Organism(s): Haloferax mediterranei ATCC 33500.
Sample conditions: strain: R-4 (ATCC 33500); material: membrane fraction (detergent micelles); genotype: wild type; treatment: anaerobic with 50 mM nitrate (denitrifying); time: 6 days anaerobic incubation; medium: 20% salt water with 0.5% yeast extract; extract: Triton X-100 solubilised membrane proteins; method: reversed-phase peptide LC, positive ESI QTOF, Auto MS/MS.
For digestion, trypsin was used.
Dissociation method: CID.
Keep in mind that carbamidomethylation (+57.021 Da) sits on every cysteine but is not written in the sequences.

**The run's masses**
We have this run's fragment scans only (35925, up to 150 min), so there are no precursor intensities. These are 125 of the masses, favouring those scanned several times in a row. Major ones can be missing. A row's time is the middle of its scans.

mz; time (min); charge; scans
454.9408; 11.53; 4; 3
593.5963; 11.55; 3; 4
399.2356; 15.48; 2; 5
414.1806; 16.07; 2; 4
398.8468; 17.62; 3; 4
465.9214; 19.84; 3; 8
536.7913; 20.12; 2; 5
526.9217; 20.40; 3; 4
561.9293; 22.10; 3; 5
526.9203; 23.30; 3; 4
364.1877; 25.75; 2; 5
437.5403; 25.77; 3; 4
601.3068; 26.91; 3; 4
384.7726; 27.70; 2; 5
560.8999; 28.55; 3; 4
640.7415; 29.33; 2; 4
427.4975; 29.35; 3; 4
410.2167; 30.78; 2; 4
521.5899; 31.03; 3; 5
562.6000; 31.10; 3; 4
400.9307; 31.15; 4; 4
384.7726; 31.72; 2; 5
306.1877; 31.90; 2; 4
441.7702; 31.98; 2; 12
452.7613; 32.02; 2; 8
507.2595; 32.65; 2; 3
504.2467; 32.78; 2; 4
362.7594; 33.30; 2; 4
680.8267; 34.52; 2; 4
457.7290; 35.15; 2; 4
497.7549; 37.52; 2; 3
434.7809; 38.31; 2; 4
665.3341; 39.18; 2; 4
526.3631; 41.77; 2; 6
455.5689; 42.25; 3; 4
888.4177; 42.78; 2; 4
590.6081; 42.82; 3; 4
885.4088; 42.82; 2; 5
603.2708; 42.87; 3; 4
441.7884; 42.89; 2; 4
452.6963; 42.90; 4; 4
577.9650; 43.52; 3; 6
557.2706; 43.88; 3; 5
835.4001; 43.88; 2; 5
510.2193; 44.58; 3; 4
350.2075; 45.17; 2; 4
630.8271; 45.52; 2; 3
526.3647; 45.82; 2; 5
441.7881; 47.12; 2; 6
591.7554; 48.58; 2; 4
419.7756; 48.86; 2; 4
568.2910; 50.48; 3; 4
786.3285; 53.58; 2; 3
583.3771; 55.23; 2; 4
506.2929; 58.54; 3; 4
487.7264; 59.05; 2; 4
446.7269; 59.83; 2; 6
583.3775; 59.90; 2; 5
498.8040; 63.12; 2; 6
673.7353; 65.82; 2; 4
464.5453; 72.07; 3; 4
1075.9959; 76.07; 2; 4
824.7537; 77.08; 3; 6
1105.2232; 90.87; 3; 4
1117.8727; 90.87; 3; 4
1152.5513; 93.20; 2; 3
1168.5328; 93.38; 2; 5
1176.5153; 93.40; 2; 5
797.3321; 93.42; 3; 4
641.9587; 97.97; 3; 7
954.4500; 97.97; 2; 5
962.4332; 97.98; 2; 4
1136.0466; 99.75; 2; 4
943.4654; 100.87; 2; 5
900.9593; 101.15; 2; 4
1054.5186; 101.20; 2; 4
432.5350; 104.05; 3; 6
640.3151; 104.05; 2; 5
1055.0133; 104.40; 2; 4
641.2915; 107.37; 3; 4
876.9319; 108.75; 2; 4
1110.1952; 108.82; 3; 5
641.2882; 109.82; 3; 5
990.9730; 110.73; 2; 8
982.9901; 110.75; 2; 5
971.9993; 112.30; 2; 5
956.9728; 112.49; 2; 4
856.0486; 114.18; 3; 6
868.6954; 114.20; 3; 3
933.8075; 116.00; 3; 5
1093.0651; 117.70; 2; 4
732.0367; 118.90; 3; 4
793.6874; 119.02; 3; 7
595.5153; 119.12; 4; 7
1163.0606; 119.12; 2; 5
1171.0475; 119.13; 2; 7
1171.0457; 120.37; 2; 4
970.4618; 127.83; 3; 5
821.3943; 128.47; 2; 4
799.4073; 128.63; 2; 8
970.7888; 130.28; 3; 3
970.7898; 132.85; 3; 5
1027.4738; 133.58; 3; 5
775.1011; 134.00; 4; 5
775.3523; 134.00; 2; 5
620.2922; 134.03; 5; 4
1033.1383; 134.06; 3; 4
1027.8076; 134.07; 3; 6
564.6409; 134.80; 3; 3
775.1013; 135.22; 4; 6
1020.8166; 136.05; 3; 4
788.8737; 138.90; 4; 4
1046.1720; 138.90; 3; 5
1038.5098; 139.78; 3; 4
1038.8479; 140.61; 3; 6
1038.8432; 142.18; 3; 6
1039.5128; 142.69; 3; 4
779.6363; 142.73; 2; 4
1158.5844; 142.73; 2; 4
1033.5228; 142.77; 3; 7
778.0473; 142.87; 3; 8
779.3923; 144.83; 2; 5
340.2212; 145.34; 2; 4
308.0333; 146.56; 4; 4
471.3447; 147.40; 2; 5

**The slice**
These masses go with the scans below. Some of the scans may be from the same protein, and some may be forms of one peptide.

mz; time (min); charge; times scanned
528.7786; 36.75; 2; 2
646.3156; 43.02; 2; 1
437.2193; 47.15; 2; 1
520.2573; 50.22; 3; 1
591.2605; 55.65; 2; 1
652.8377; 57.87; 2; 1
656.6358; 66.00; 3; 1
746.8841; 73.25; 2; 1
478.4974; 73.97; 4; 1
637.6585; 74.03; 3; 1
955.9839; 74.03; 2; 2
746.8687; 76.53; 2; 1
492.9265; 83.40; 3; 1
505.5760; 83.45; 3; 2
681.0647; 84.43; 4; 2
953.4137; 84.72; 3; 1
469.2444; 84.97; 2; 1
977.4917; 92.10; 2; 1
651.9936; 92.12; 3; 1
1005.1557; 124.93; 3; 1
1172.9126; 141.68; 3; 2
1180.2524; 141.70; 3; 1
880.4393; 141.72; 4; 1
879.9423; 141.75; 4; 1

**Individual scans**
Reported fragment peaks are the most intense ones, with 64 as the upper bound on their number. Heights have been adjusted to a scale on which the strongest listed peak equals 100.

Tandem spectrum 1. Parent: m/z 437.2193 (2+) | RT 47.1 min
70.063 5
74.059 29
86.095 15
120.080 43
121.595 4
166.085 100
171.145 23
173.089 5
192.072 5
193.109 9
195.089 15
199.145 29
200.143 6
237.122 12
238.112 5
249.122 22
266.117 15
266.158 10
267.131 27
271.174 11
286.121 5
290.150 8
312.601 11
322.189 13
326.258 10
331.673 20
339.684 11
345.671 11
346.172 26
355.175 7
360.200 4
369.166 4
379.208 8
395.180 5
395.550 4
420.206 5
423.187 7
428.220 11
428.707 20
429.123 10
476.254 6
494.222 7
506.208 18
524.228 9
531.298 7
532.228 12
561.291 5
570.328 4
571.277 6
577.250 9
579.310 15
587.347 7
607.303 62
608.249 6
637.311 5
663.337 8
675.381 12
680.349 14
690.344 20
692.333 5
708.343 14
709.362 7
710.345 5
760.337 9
Peak annotations:
70.063 imm. P
74.059 imm. T
86.095 imm. L/I
120.080 imm. F
166.085 y1
249.122 y2-H2O
267.131 y2
286.121 internal GPM
322.189 b3
345.671 b7-H2O++
379.208 b4
428.220 parent-H2O++
428.707 parent-NH3++
476.254 b5
607.303 b6
680.349 a7
690.344 b7-H2O
708.343 b7
760.337 y7
ID: IAHGPMTF
Est. probability: 98%
Runners-up: none
Protein: Monoamine oxidase (maoC2, I3RB72)

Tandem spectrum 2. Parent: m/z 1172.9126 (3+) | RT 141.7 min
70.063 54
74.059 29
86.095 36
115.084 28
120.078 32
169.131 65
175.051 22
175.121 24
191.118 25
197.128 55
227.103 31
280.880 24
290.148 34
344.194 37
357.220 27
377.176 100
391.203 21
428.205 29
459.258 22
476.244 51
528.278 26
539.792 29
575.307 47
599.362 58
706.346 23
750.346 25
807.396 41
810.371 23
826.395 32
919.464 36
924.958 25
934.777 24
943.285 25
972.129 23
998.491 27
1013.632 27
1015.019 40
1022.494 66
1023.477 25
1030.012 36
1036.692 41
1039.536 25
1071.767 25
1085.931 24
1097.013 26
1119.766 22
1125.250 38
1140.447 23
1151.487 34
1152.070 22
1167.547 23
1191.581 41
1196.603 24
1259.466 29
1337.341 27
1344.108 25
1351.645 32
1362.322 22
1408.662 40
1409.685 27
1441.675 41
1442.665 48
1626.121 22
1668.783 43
Peak annotations:
70.063 imm. P
74.059 a1
86.095 imm. L/I
120.078 imm. F
175.121 y1
290.148 y2
344.194 internal PVF
377.176 y3
476.244 y4
575.307 y5
599.362 b6-H2O
706.346 y6
807.396 y7
826.395 y15-NH3++
919.464 b9
1022.494 y9
1030.012 y19-NH3++
1351.645 y12
1408.662 y13
1441.675 b13
ID: TALAFLGMNYMDLPNPVFIGDTLSQTMVVSDR
Est. probability: 90%
Runners-up: none
Protein: Monoamine oxidase (maoC2, I3RB72)

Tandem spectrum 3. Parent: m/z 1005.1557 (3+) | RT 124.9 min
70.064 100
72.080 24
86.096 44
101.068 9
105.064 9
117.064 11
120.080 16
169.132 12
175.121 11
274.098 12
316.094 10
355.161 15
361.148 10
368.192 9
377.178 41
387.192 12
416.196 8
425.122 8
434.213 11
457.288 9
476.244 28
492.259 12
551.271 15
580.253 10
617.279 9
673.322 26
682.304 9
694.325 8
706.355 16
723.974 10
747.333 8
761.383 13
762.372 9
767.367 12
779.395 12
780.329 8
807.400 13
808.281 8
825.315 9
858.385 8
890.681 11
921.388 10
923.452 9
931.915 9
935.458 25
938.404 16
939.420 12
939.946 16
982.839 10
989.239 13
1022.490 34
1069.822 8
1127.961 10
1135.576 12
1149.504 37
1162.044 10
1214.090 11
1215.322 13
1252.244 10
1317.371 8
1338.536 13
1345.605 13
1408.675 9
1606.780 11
Against scan 2, the neutral mass is about 503.27 Da lighter. Shared peaks include scan 2's y1, y3, y4, y6, y7, y9 and y13. Moved by the same mass: that scan's b9 to 416.196 (b4 here), b13 to 938.404 (b8 here).
Peak annotations:
70.064 imm. P
72.080 imm. V
86.096 imm. L/I
120.080 imm. F
175.121 y1
377.178 y3
416.196 b4
476.244 y4
706.355 y6
761.383 y14++
807.400 y7
825.315 b7
921.388 b8-NH3
935.458 y8
938.404 b8
1022.490 y9
1135.576 y10
1149.504 b10
1345.605 b12
1408.675 y13
ID: LGMNYMDLPNPVFIGDTLSQTMVVSDR
Est. probability: 99%
Runners-up: none
Protein: Monoamine oxidase (maoC2, I3RB72)

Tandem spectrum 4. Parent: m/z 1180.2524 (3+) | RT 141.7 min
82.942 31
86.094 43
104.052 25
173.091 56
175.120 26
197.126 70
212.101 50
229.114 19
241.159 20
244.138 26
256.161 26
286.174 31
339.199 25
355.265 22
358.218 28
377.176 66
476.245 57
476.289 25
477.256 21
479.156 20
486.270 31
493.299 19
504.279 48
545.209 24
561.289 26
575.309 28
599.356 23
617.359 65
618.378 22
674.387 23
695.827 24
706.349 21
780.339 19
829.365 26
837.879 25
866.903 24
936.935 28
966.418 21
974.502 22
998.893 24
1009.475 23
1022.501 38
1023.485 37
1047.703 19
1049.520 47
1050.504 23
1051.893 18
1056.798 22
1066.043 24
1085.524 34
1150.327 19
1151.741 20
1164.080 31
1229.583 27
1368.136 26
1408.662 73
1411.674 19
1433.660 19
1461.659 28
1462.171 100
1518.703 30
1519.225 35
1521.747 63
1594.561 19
Peak annotations:
86.094 imm. L/I
104.052 imm. M
173.091 b2
175.120 y1
256.161 internal ALA
286.174 b3
339.199 b4-H2O
377.176 y3
476.245 y4
486.270 b5-H2O
504.279 b5
575.309 y5
599.356 b6-H2O
617.359 b6
674.387 b7
695.827 y13-H2O++
706.349 y6
1022.501 y9
1408.662 y13
1461.659 y26++
1521.747 y14
ID: TALAFLGMNYMDLPNPVFIGDTLSQTMVVSDR with a sodium ion in place of a proton (+21.982 Da) (unlocalised)
Est. probability: 40%
Runners-up: none
Protein: Monoamine oxidase (maoC2, I3RB72), if the peptide is right

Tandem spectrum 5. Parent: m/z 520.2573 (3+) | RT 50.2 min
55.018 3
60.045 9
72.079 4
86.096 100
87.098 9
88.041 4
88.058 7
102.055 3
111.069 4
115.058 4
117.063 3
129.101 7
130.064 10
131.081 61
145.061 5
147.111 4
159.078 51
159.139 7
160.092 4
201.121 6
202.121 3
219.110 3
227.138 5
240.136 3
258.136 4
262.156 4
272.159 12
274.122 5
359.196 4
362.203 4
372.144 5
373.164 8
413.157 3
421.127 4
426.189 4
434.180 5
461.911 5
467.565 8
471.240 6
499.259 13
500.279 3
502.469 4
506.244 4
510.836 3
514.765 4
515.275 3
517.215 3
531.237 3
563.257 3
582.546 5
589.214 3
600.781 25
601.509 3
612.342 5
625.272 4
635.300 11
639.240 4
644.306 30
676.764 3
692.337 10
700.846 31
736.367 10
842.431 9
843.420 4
Peak annotations:
60.045 a1
86.096 imm. L/I
87.098 imm. L/I M+1
102.055 imm. E
129.101 y1-H2O
131.081 y2++
145.061 internal SG
147.111 y1
159.078 b2
201.121 internal LS
272.159 b3
359.196 b4
362.203 y3
467.565 y12+++
499.259 y4
506.244 y8-NH3++
514.765 y8++
531.237 b6
600.781 y10++
612.342 y5
635.300 y11-H2O++
644.306 y11++
692.337 y12-NH3++
700.846 y12++
736.367 y13++
842.431 y7
ID: SALSGDWTELHTNK
Est. probability: 99%
Runners-up: none
Protein: Monoamine oxidase (maoC2, I3RB72)

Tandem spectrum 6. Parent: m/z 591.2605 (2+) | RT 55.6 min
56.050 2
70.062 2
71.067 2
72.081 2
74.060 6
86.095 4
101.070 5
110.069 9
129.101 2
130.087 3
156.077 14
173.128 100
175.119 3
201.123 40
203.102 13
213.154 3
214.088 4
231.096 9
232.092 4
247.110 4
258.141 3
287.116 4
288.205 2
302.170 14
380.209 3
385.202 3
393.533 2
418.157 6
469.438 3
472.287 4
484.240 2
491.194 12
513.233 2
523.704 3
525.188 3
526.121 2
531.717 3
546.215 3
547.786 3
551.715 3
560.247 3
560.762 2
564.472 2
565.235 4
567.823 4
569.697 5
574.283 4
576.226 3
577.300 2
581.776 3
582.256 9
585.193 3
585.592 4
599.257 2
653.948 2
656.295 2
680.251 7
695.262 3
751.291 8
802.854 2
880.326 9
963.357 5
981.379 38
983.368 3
Peak annotations:
72.081 imm. V
74.060 a1
110.069 imm. H
156.077 y1
173.128 a2
201.123 b2
203.102 internal TE-CO
231.096 internal TE
287.116 y2
302.170 b3
418.157 y3
484.240 b5-H2O
491.194 y8++
531.717 y9-H2O++
680.251 y5
751.291 y6
880.326 y7
981.379 y8
ID: TVTEADFMMH
Est. probability: 90%
Runners-up: none
Protein: Monoamine oxidase (maoC2, I3RB72)

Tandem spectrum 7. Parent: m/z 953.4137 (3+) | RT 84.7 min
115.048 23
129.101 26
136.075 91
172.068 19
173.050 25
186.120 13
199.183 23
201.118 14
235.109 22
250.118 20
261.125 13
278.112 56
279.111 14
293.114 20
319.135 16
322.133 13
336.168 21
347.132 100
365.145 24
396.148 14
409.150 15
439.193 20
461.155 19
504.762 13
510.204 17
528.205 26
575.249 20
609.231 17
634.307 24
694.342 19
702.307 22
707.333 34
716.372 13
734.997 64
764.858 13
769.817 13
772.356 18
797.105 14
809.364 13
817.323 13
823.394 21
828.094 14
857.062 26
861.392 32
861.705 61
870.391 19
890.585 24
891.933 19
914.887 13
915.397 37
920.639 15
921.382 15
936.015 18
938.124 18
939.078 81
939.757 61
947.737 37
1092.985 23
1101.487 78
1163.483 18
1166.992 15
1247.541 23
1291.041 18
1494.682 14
Peak annotations:
136.075 imm. Y
250.118 a2
278.112 b2
347.132 b3-H2O
365.145 b3
504.762 y9++
510.204 b4-H2O
528.205 b4
694.342 y6
707.333 y12++
764.858 y13++
823.394 y7
915.397 y22+++
947.737 parent-NH3+++
1092.985 y18-NH3++
1101.487 y18++
1247.541 y20++
1291.041 y21++
ID: [Carbamyl]-AYSYEPHYFEDFEEGKEFESVGR
Est. probability: 35%
Runners-up: none
Protein: Monoamine oxidase (maoC2, I3RB72), if the peptide is right

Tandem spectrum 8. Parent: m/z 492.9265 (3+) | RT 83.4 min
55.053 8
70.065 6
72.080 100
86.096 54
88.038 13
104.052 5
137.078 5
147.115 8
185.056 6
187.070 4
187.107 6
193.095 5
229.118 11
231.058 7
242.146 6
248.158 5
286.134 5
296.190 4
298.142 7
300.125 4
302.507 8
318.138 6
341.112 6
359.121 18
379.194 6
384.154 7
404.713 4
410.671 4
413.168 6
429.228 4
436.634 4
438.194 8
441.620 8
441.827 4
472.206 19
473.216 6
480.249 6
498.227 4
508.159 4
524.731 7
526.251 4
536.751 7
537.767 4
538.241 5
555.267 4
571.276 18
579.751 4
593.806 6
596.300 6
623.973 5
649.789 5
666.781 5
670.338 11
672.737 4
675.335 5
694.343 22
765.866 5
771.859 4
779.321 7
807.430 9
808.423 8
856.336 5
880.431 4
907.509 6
Peak annotations:
72.080 imm. V
86.096 imm. L/I
88.038 a1
104.052 imm. M
147.115 y1
187.070 internal DA
229.118 internal LD
231.058 b2
248.158 y2
341.112 b4-H2O
359.121 b4
379.194 y3
472.206 b5
480.249 y4
571.276 b6
670.338 b7
694.343 y6
807.430 y7
880.431 b9-H2O
ID: DDAGLVVLDVTMTK
Est. probability: 99%
Runners-up: none
Protein: Monoamine oxidase (maoC2, I3RB72)

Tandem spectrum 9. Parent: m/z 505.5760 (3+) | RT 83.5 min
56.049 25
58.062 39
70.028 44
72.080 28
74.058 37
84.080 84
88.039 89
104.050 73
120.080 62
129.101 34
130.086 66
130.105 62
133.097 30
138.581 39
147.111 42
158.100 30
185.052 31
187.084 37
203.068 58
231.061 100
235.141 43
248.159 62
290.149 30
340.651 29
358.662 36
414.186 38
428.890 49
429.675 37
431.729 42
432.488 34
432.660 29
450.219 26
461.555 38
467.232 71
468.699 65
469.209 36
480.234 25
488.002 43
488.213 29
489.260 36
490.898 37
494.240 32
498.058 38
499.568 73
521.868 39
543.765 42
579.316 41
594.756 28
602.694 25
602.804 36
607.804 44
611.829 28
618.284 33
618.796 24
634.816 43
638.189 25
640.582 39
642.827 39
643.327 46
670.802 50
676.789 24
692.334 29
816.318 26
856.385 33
Peak annotations:
72.080 imm. V
74.058 y1++
84.080 imm. K-NH3
88.039 a1
104.050 imm. M
129.101 y1-H2O
130.086 y1-NH3
147.111 y1
203.068 a2
231.061 b2
248.159 y2
414.186 y7-H2O++
428.890 y12+++
467.232 y13+++
499.568 parent-H2O+++
579.316 y5
642.827 y12++
643.327 y12++ M+1
ID: DDAGLVVLDVTMTK plus a calcium ion in place of two protons (+37.947 Da), site not determined
Est. probability: 30%
Runners-up: none
Protein: Monoamine oxidase (maoC2, I3RB72), if the peptide is right

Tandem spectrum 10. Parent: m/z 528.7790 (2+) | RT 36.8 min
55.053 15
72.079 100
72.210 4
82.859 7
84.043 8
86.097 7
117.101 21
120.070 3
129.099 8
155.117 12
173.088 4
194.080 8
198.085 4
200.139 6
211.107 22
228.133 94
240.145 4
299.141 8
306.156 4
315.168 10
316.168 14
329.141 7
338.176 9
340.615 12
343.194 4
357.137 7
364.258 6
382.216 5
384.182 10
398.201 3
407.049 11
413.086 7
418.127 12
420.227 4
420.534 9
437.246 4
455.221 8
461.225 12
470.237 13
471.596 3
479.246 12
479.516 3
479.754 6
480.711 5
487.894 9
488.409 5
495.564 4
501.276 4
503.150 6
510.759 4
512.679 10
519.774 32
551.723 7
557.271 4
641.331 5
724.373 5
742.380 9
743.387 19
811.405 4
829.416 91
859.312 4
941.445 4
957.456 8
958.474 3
Peak annotations:
72.079 imm. V
84.043 imm. Q-NH3
200.139 a2
211.107 b2-NH3
228.133 b2
315.168 b3
338.176 y2
398.201 b4-H2O
420.227 y3-NH3
437.246 y3
455.221 b5-H2O
470.237 y8-H2O++
479.246 y8++
519.774 parent-H2O++
641.331 y5
724.373 y6-H2O
742.380 y6
811.405 y7-H2O
829.416 y7
957.456 y8
ID: VQSTGFVYR
Est. probability: 99%
Runners-up: none
Protein: Monoamine oxidase (maoC2, I3RB72)

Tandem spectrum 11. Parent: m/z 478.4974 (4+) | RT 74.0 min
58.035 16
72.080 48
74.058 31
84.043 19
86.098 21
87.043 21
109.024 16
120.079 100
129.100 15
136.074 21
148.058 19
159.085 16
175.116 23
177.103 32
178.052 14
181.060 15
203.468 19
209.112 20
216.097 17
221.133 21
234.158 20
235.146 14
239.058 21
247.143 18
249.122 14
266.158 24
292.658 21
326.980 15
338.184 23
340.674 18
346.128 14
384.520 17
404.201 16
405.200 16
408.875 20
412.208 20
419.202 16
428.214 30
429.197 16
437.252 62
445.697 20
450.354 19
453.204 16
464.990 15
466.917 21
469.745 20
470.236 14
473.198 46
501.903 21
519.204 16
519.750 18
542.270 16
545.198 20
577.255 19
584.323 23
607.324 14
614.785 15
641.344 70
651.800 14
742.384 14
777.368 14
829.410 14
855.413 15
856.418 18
Against scan 10, the neutral mass is about 854.42 Da heavier. The peaks in common include scan 10's y2, y3, y5, y6 and y7.
Peak annotations:
72.080 imm. V
84.043 imm. Q-NH3
86.098 imm. L/I
120.079 imm. F
136.074 imm. Y
175.116 y1
292.658 y4++
338.184 y2
419.202 b8-H2O++
428.214 b8++
437.252 y3
470.236 y8-H2O++
584.323 y4
641.344 y5
742.384 y6
829.410 y7
855.413 b8
ID: IAHGPMTFVQSTGFVYR
Est. probability: 99%
Runners-up: none
Protein: Monoamine oxidase (maoC2, I3RB72)

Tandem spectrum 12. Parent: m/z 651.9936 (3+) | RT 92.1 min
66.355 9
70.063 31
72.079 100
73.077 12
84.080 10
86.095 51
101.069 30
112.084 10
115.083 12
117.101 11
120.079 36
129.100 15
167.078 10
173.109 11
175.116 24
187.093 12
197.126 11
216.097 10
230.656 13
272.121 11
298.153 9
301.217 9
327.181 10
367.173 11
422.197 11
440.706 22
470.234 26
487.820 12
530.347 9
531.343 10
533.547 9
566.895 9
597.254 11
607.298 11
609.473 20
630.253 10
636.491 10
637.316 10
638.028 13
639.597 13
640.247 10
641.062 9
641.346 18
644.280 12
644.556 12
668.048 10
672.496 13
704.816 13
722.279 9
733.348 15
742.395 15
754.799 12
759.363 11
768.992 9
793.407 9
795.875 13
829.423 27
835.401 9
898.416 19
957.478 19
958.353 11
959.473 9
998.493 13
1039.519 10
Peak annotations:
70.063 imm. P
72.079 imm. V
86.095 imm. L/I
120.079 imm. F
129.100 a1
175.116 y1
216.097 internal QS
367.173 b7-H2O++
440.706 b8-H2O++
470.234 y8-H2O++
641.346 y5
733.348 b7-H2O
742.395 y6
759.363 b14++
829.423 y7
898.416 b8
957.478 y8
1039.519 y9-NH3
ID: [Carbamyl]-IAHGPMTFVQSTGFVYR
Est. probability: 25%
Runners-up: none
Protein: Monoamine oxidase (maoC2, I3RB72), if the peptide is right

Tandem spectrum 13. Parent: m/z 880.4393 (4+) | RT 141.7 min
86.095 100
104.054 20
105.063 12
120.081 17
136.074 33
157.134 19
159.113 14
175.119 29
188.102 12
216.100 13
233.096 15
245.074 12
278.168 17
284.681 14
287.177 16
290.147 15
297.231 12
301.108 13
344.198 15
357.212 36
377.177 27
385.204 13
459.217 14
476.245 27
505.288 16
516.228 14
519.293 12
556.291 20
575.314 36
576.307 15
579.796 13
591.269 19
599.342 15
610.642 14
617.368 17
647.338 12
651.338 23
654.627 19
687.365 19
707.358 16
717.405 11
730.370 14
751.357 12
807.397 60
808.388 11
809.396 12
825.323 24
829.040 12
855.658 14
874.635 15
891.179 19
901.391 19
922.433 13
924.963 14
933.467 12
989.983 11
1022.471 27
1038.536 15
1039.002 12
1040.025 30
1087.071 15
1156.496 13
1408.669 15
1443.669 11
Peak annotations:
86.095 imm. L/I
104.054 imm. M
120.081 imm. F
136.074 imm. Y
175.119 y1
290.147 y2
344.198 internal PVF
357.212 b4
377.177 y3
459.217 y4-NH3
476.245 y4
575.314 y5
617.368 b6
807.397 y7
989.983 y18++
1038.536 y19++
1408.669 y13
ID: TALAFLGMNYMDLPNPVFIGDTLSQTMVVSDR picked at isotope +2
Est. probability: 80%
Runners-up: none
Protein: Monoamine oxidase (maoC2, I3RB72), if the peptide is right

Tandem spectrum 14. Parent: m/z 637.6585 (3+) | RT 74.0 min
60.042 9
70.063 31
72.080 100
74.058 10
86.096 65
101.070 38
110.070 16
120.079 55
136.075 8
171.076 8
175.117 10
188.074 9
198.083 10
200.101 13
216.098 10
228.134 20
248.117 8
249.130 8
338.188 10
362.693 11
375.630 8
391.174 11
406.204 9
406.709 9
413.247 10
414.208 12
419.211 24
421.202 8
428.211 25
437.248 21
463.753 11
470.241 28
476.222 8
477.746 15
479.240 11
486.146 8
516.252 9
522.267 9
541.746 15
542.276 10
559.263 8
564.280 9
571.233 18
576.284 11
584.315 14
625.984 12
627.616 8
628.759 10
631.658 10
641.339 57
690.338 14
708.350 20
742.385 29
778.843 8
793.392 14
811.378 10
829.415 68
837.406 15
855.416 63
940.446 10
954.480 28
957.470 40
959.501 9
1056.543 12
The same neutral mass as scan 11, at another charge and at about the same time. Recurring here: scan 11's b8, b8++, y1, y3, y4, y5, y6 and y7.
Peak annotations:
70.063 imm. P
72.080 imm. V
74.058 imm. T
86.096 imm. L/I
101.070 imm. Q
110.070 imm. H
120.079 imm. F
136.075 imm. Y
175.117 y1
216.098 internal QS
228.134 internal VQ
362.693 y6-H2O++
406.204 y7-H2O++
406.709 y7-H2O++ M+1
419.211 b8-H2O++
428.211 b8++
437.248 y3
470.241 y8-H2O++
477.746 b9++
479.240 y8++
576.284 b11-H2O++
584.315 y4
631.658 parent-H2O+++
641.339 y5
690.338 b7-H2O
708.350 b7
742.385 y6
829.415 y7
837.406 b8-H2O
855.416 b8
940.446 y8-NH3
954.480 b9
957.470 y8
1056.543 y9
ID: IAHGPMTFVQSTGFVYR
Est. probability: 99%
Runners-up: none
Protein: Monoamine oxidase (maoC2, I3RB72)

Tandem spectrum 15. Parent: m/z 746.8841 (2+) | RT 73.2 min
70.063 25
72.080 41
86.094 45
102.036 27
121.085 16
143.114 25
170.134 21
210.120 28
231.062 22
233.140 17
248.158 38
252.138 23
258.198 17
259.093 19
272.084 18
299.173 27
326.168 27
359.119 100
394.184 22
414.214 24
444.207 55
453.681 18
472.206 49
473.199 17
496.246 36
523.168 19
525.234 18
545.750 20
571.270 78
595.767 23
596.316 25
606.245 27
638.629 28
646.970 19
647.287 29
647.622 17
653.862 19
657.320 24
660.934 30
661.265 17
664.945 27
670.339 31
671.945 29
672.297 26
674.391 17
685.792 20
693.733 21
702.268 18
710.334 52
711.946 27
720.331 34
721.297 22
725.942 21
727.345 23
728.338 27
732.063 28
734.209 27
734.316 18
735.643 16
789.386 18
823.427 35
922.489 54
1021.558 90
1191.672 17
Compared with scan 8, the neutral mass is about 16.00 Da heavier. Recurring here: scan 8's b2, b4, b5, b6, b7 and y2. Shifted by that mass: that scan's y4 to 496.246, y6 to 710.334, y7 to 823.427.
Peak annotations:
72.080 imm. V
86.094 imm. L/I
231.062 b2
248.158 y2
359.119 b4
444.207 a5
472.206 b5
496.246 y4
571.270 b6
670.339 b7
710.334 y6
823.427 y7
922.489 y8
1021.558 y9
1191.672 y11
ID: DDAGLVVLDVTM[Oxidation]TK
Est. probability: 99%
Runners-up: none
Protein: Monoamine oxidase (maoC2, I3RB72)

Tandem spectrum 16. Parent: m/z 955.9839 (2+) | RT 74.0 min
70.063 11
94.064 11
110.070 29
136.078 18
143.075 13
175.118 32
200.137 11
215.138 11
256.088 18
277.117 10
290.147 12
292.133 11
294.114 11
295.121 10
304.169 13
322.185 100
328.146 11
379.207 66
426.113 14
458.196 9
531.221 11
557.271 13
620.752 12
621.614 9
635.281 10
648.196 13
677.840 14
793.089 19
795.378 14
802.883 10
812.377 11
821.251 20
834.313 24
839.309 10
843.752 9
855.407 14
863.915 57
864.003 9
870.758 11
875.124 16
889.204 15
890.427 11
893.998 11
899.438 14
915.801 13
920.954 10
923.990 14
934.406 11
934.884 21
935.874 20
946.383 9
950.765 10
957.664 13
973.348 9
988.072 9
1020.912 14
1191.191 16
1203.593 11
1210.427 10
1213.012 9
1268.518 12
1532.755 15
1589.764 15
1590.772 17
Against scan 1, this peptide measures about 1037.53 Da heavier. The peaks in common include scan 1's b3 and b4. Moved by the same mass: scan 1's y1 to 1203.593 (y10 here).
Peak annotations:
70.063 imm. P
110.070 imm. H
136.078 imm. Y
175.118 y1
304.169 b3-H2O
322.185 b3
379.207 b4
795.378 y14++
812.377 y7-NH3
855.407 b8
863.915 y15++
890.427 y16-H2O++
899.438 y16++
1203.593 y10
1532.755 y13
1589.764 y14
1590.772 y14 M+1
ID: IAHGPMTFVQSTGFVYR
Est. probability: 90%
Runners-up: none
Protein: Monoamine oxidase (maoC2, I3RB72)

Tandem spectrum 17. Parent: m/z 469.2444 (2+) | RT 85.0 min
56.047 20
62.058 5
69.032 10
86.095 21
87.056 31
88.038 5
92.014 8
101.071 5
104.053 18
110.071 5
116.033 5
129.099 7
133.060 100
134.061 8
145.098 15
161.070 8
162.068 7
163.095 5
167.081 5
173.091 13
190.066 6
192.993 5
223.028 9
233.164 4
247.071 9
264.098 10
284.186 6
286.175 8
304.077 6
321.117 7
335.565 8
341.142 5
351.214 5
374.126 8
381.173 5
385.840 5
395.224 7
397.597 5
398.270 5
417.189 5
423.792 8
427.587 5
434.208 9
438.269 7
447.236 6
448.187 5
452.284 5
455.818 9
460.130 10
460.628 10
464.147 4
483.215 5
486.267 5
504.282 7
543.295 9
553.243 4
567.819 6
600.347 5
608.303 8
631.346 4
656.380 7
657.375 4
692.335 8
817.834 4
Peak annotations:
86.095 imm. L/I
87.056 imm. N
104.053 imm. M
116.033 y1-NH3
133.060 y1
145.098 a2
173.091 b2
247.071 y2-NH3
264.098 y2
286.175 b3
321.117 y3
434.208 y4
486.267 b5-H2O
504.282 b5
656.380 b7-H2O
ID: TALAFLGMN
Est. probability: 99%
Runners-up: none
Protein: Monoamine oxidase (maoC2, I3RB72)

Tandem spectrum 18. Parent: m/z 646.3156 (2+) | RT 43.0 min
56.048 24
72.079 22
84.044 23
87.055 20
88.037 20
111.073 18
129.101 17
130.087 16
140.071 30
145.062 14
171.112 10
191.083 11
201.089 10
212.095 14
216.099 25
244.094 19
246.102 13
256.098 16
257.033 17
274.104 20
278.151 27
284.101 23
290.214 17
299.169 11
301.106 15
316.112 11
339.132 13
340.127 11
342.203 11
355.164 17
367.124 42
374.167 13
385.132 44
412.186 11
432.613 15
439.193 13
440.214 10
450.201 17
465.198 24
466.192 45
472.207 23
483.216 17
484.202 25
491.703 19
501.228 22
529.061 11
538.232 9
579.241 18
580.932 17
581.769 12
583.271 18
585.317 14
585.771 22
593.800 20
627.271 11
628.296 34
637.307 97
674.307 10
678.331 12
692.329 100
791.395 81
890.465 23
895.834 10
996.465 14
Peak annotations:
72.079 imm. V
84.044 imm. E-H2O
129.101 y1-H2O
130.087 y1-NH3
216.099 a2
244.094 b2
274.104 internal DGT
278.151 y2
342.203 internal VLE
385.132 b4-NH3
450.201 y4
483.216 b5-H2O
484.202 b5-NH3
501.228 b5
579.241 y5
583.271 b6-NH3
637.307 parent-H2O++
674.307 y6-H2O
692.329 y6
791.395 y7
890.465 y8
996.465 b10-H2O
ID: QDGTVVLEGDMK
Est. probability: 99%
Runners-up: none
Protein: Monoamine oxidase (maoC2, I3RB72)

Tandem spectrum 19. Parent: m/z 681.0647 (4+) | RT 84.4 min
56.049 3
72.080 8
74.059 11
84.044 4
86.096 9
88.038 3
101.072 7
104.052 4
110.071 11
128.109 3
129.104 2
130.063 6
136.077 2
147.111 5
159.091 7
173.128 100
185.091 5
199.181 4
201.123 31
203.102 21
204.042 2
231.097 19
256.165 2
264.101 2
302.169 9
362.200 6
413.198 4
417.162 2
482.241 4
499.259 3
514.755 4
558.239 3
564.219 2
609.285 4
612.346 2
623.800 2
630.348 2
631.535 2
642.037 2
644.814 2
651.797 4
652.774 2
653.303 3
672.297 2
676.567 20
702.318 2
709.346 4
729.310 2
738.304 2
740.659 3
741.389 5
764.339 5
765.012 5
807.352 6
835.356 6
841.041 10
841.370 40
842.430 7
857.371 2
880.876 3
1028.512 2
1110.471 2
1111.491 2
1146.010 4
Relative to scan 5, the neutral mass is about 1162.48 Da heavier. Recurring here: that scan's y1, y3, y4, y5, y7 and y8++.
Peak annotations:
72.080 imm. V
74.059 y1++
84.044 imm. E-H2O
86.096 imm. L/I
88.038 imm. D
104.052 imm. M
110.071 imm. H
147.111 y1
159.091 imm. W
173.128 a2
201.123 b2
203.102 internal TE-CO
231.097 internal TE
302.169 b3
362.200 y3
413.198 b4-H2O
417.162 internal TEAD
482.241 y4-NH3
499.259 y4
514.755 y8++
612.346 y5
653.303 y17+++
676.567 parent-H2O++++
702.318 y18+++
740.659 y19+++
741.389 y6
764.339 b7
807.352 y21+++
841.041 y22+++
842.430 y7
1028.512 y8
1110.471 y19++
1146.010 y20++
ID: TVTEADFMMHSALSGDWTELHTNK
Est. probability: 99%
Runners-up: none
Protein: Monoamine oxidase (maoC2, I3RB72)

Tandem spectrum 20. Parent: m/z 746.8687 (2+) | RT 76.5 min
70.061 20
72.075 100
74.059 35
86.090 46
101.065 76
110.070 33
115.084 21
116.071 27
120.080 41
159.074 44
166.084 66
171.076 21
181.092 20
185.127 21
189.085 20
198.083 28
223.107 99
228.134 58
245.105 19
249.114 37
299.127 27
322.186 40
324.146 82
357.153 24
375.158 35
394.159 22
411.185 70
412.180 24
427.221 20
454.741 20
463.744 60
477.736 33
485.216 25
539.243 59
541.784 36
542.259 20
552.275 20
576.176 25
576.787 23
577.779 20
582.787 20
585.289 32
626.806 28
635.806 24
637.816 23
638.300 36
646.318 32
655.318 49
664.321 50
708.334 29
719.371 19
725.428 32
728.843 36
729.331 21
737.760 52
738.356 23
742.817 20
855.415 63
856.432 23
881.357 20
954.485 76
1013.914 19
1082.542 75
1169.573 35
Compared with scan 14, the neutral mass is about 418.23 Da lighter. Shared peaks include that scan's b8 and b9. Shifted by that mass: scan 14's y4 to 166.084 (y1 here), y5 to 223.107 (y2 here), y7 to 411.185 (y4 here), y8 to 539.243 (y5 here).
Peak annotations:
74.059 imm. T
110.070 imm. H
120.080 imm. F
159.074 internal TG
166.084 y1
171.076 internal ST-H2O
185.127 b2
189.085 internal ST
223.107 y2
228.134 internal VQ
322.186 b3
411.185 y4
539.243 y5
585.289 b11++
626.806 b12-H2O++
635.806 b12++
655.318 b13-H2O++
664.321 b13++
738.356 parent-NH3++
855.415 b8
954.485 b9
1082.542 b10
1169.573 b11
ID: IAHGPMTFVQSTGF
Est. probability: 99%
Runners-up: none
Protein: Monoamine oxidase (maoC2, I3RB72)

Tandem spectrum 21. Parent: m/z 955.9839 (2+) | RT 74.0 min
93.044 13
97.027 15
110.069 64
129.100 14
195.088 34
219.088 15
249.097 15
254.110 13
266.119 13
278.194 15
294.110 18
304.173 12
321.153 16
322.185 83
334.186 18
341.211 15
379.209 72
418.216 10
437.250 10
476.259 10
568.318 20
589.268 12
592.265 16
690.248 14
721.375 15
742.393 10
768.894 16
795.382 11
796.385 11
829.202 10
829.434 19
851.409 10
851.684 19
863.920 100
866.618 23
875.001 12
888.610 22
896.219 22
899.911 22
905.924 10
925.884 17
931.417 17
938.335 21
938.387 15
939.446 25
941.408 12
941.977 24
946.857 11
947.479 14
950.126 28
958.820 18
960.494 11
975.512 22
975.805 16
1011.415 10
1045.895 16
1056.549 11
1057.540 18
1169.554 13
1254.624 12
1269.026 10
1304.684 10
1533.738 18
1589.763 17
Same precursor as scan 16 and at about the same time. Shared peaks include that scan's b3, b4, y14, y14++ and y15++.
Peak annotations:
110.069 imm. H
304.173 b3-H2O
321.153 y2-NH3
322.185 b3
379.209 b4
437.250 y3
476.259 b5
742.393 y6
795.382 y14++
829.434 y7
863.920 y15++
947.479 parent-NH3++
1056.549 y9
1304.684 y11
1589.763 y14
ID: IAHGPMTFVQSTGFVYR
Est. probability: 99%
Runners-up: none
Protein: Monoamine oxidase (maoC2, I3RB72)

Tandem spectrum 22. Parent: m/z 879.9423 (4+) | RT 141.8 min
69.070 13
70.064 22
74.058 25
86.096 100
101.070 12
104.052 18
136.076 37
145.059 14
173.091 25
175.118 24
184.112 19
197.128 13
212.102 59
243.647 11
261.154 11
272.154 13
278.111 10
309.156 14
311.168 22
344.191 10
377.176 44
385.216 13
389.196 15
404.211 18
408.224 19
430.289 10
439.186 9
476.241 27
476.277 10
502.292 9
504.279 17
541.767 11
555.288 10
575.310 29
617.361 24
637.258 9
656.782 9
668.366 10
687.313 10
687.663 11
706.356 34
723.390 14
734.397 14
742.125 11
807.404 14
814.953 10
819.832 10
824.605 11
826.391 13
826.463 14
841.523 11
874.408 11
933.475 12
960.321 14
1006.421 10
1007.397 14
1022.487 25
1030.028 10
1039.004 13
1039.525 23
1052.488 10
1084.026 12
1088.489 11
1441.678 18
Same neutral mass as scan 2, at another charge and at about the same time. Recurring here: scan 2's b13, y1, y3, y4, y5, y6, y7 and y9.
Peak annotations:
70.064 imm. P
74.058 a1
86.096 imm. L/I
101.070 imm. Q
104.052 imm. M
136.076 imm. Y
173.091 b2
175.118 y1
197.128 internal PV
212.102 internal PN
278.111 internal NY
309.156 internal PNP
311.168 internal NPV
377.176 y3
408.224 internal PNPV
476.241 y4
504.279 b5
555.288 internal PNPVF
575.310 y5
617.361 b6
706.356 y6
807.404 y7
826.391 y15-NH3++
1022.487 y9
1441.678 b13
ID: TALAFLGMNYMDLPNPVFIGDTLSQTMVVSDR
Est. probability: 90%
Runners-up: none
Protein: Monoamine oxidase (maoC2, I3RB72)

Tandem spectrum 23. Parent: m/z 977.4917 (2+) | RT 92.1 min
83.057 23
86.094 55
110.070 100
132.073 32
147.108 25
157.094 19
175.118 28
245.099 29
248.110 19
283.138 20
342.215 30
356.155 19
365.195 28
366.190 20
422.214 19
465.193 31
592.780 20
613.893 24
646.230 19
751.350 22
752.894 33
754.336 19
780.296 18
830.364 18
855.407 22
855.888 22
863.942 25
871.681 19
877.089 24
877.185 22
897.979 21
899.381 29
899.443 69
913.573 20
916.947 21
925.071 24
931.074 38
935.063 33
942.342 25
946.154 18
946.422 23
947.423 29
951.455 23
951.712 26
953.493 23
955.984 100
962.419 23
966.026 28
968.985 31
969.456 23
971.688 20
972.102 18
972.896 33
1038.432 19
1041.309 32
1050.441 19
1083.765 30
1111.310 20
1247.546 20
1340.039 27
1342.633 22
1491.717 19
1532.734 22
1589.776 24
Peak annotations: no assignments
ID: no peptide assigned

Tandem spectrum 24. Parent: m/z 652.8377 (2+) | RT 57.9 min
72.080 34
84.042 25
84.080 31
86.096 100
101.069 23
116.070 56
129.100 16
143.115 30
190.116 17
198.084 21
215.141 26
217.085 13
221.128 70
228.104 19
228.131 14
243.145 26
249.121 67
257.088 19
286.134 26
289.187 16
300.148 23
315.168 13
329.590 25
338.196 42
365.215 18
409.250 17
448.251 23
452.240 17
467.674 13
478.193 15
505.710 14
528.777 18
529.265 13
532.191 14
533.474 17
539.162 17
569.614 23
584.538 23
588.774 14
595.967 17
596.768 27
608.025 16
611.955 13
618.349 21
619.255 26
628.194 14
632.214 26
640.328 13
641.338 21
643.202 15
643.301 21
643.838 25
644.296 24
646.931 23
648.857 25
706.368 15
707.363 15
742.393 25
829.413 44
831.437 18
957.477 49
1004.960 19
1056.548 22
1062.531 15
Relative to scan 10, this peptide measures about 248.12 Da heavier. Shared peaks include that scan's y5, y6, y7 and y8.
Peak annotations:
72.080 imm. V
221.128 a2
249.121 b2
315.168 internal VQS
528.777 y9++
641.338 y5
643.838 parent-H2O++
742.393 y6
829.413 y7
957.477 y8
1056.548 y9
ID: TFVQSTGFVYR
Est. probability: 99%
Runners-up: none
Protein: Monoamine oxidase (maoC2, I3RB72)

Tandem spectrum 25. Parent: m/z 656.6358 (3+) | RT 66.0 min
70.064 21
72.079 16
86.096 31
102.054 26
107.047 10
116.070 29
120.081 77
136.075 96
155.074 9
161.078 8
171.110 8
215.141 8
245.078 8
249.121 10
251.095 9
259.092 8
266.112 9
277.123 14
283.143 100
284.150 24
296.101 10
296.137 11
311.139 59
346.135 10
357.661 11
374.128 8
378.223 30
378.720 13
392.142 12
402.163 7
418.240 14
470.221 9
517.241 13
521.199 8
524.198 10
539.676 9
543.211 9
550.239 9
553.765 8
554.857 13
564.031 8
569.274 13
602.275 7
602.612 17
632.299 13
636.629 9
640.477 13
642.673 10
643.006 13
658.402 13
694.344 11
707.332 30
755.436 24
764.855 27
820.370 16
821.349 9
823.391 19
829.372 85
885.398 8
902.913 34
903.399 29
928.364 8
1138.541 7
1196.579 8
Peak annotations:
72.079 imm. V
102.054 imm. E
120.081 imm. F
136.075 imm. Y
245.078 internal ED
259.092 internal EE
283.143 a2
311.139 b2
392.142 internal FED
418.240 y4
569.274 y10++
602.275 y15+++
694.344 y6
707.332 y12++
764.855 y13++
820.370 y14-H2O++
823.391 y7
829.372 y14++
902.913 y15++
ID: YFEDFEEGKEFESVGR
Est. probability: 90%
Runners-up: none
Protein: Monoamine oxidase (maoC2, I3RB72)

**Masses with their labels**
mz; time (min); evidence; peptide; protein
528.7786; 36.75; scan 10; VQSTGFVYR; maoC2
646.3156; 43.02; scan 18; QDGTVVLEGDMK; maoC2
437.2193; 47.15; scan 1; IAHGPMTF; maoC2
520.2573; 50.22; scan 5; SALSGDWTELHTNK; maoC2
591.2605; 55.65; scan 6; TVTEADFMMH; maoC2
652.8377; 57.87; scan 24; TFVQSTGFVYR; maoC2
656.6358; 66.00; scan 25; YFEDFEEGKEFESVGR; maoC2
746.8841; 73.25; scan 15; DDAGLVVLDVTM[Oxidation]TK; maoC2
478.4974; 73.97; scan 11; IAHGPMTFVQSTGFVYR; maoC2
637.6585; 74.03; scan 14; IAHGPMTFVQSTGFVYR; maoC2
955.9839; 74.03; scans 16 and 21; IAHGPMTFVQSTGFVYR; maoC2
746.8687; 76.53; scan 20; IAHGPMTFVQSTGF; maoC2
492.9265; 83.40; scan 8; DDAGLVVLDVTMTK; maoC2
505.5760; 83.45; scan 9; DDAGLVVLDVTMTK and a calcium ion in place of two protons (+37.947 Da), position not fixed by the fragments (only a guess); maoC2, if the peptide is right
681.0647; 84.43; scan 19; TVTEADFMMHSALSGDWTELHTNK; maoC2
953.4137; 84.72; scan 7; [Carbamyl]-AYSYEPHYFEDFEEGKEFESVGR (only a guess); maoC2, if the peptide is right
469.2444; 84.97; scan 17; TALAFLGMN; maoC2
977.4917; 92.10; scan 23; unknown; -
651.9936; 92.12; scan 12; [Carbamyl]-IAHGPMTFVQSTGFVYR (only a guess); maoC2, if the peptide is right
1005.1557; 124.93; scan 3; LGMNYMDLPNPVFIGDTLSQTMVVSDR; maoC2
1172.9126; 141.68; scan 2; TALAFLGMNYMDLPNPVFIGDTLSQTMVVSDR; maoC2
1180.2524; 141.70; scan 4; TALAFLGMNYMDLPNPVFIGDTLSQTMVVSDR and a sodium ion in place of a proton (+21.982 Da), position not fixed by the fragments (only a guess); maoC2, if the peptide is right
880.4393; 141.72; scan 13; TALAFLGMNYMDLPNPVFIGDTLSQTMVVSDR picked at isotope +2 (uncertain); maoC2, if the peptide is right
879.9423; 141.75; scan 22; TALAFLGMNYMDLPNPVFIGDTLSQTMVVSDR; maoC2

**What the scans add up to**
- Scans 1, 2, 3, 5, 6, 8, 10, 11, 14, 15, 16, 17, 18, 19, 20, 21, 22, 24 and 25: 14 peptides of Monoamine oxidase (maoC2, I3RB72). These scans cover residues 9-48, 60-76, 83-114 and 121-146 of its 156 residues. Scans 4, 7, 9, 12 and 13 may belong here too.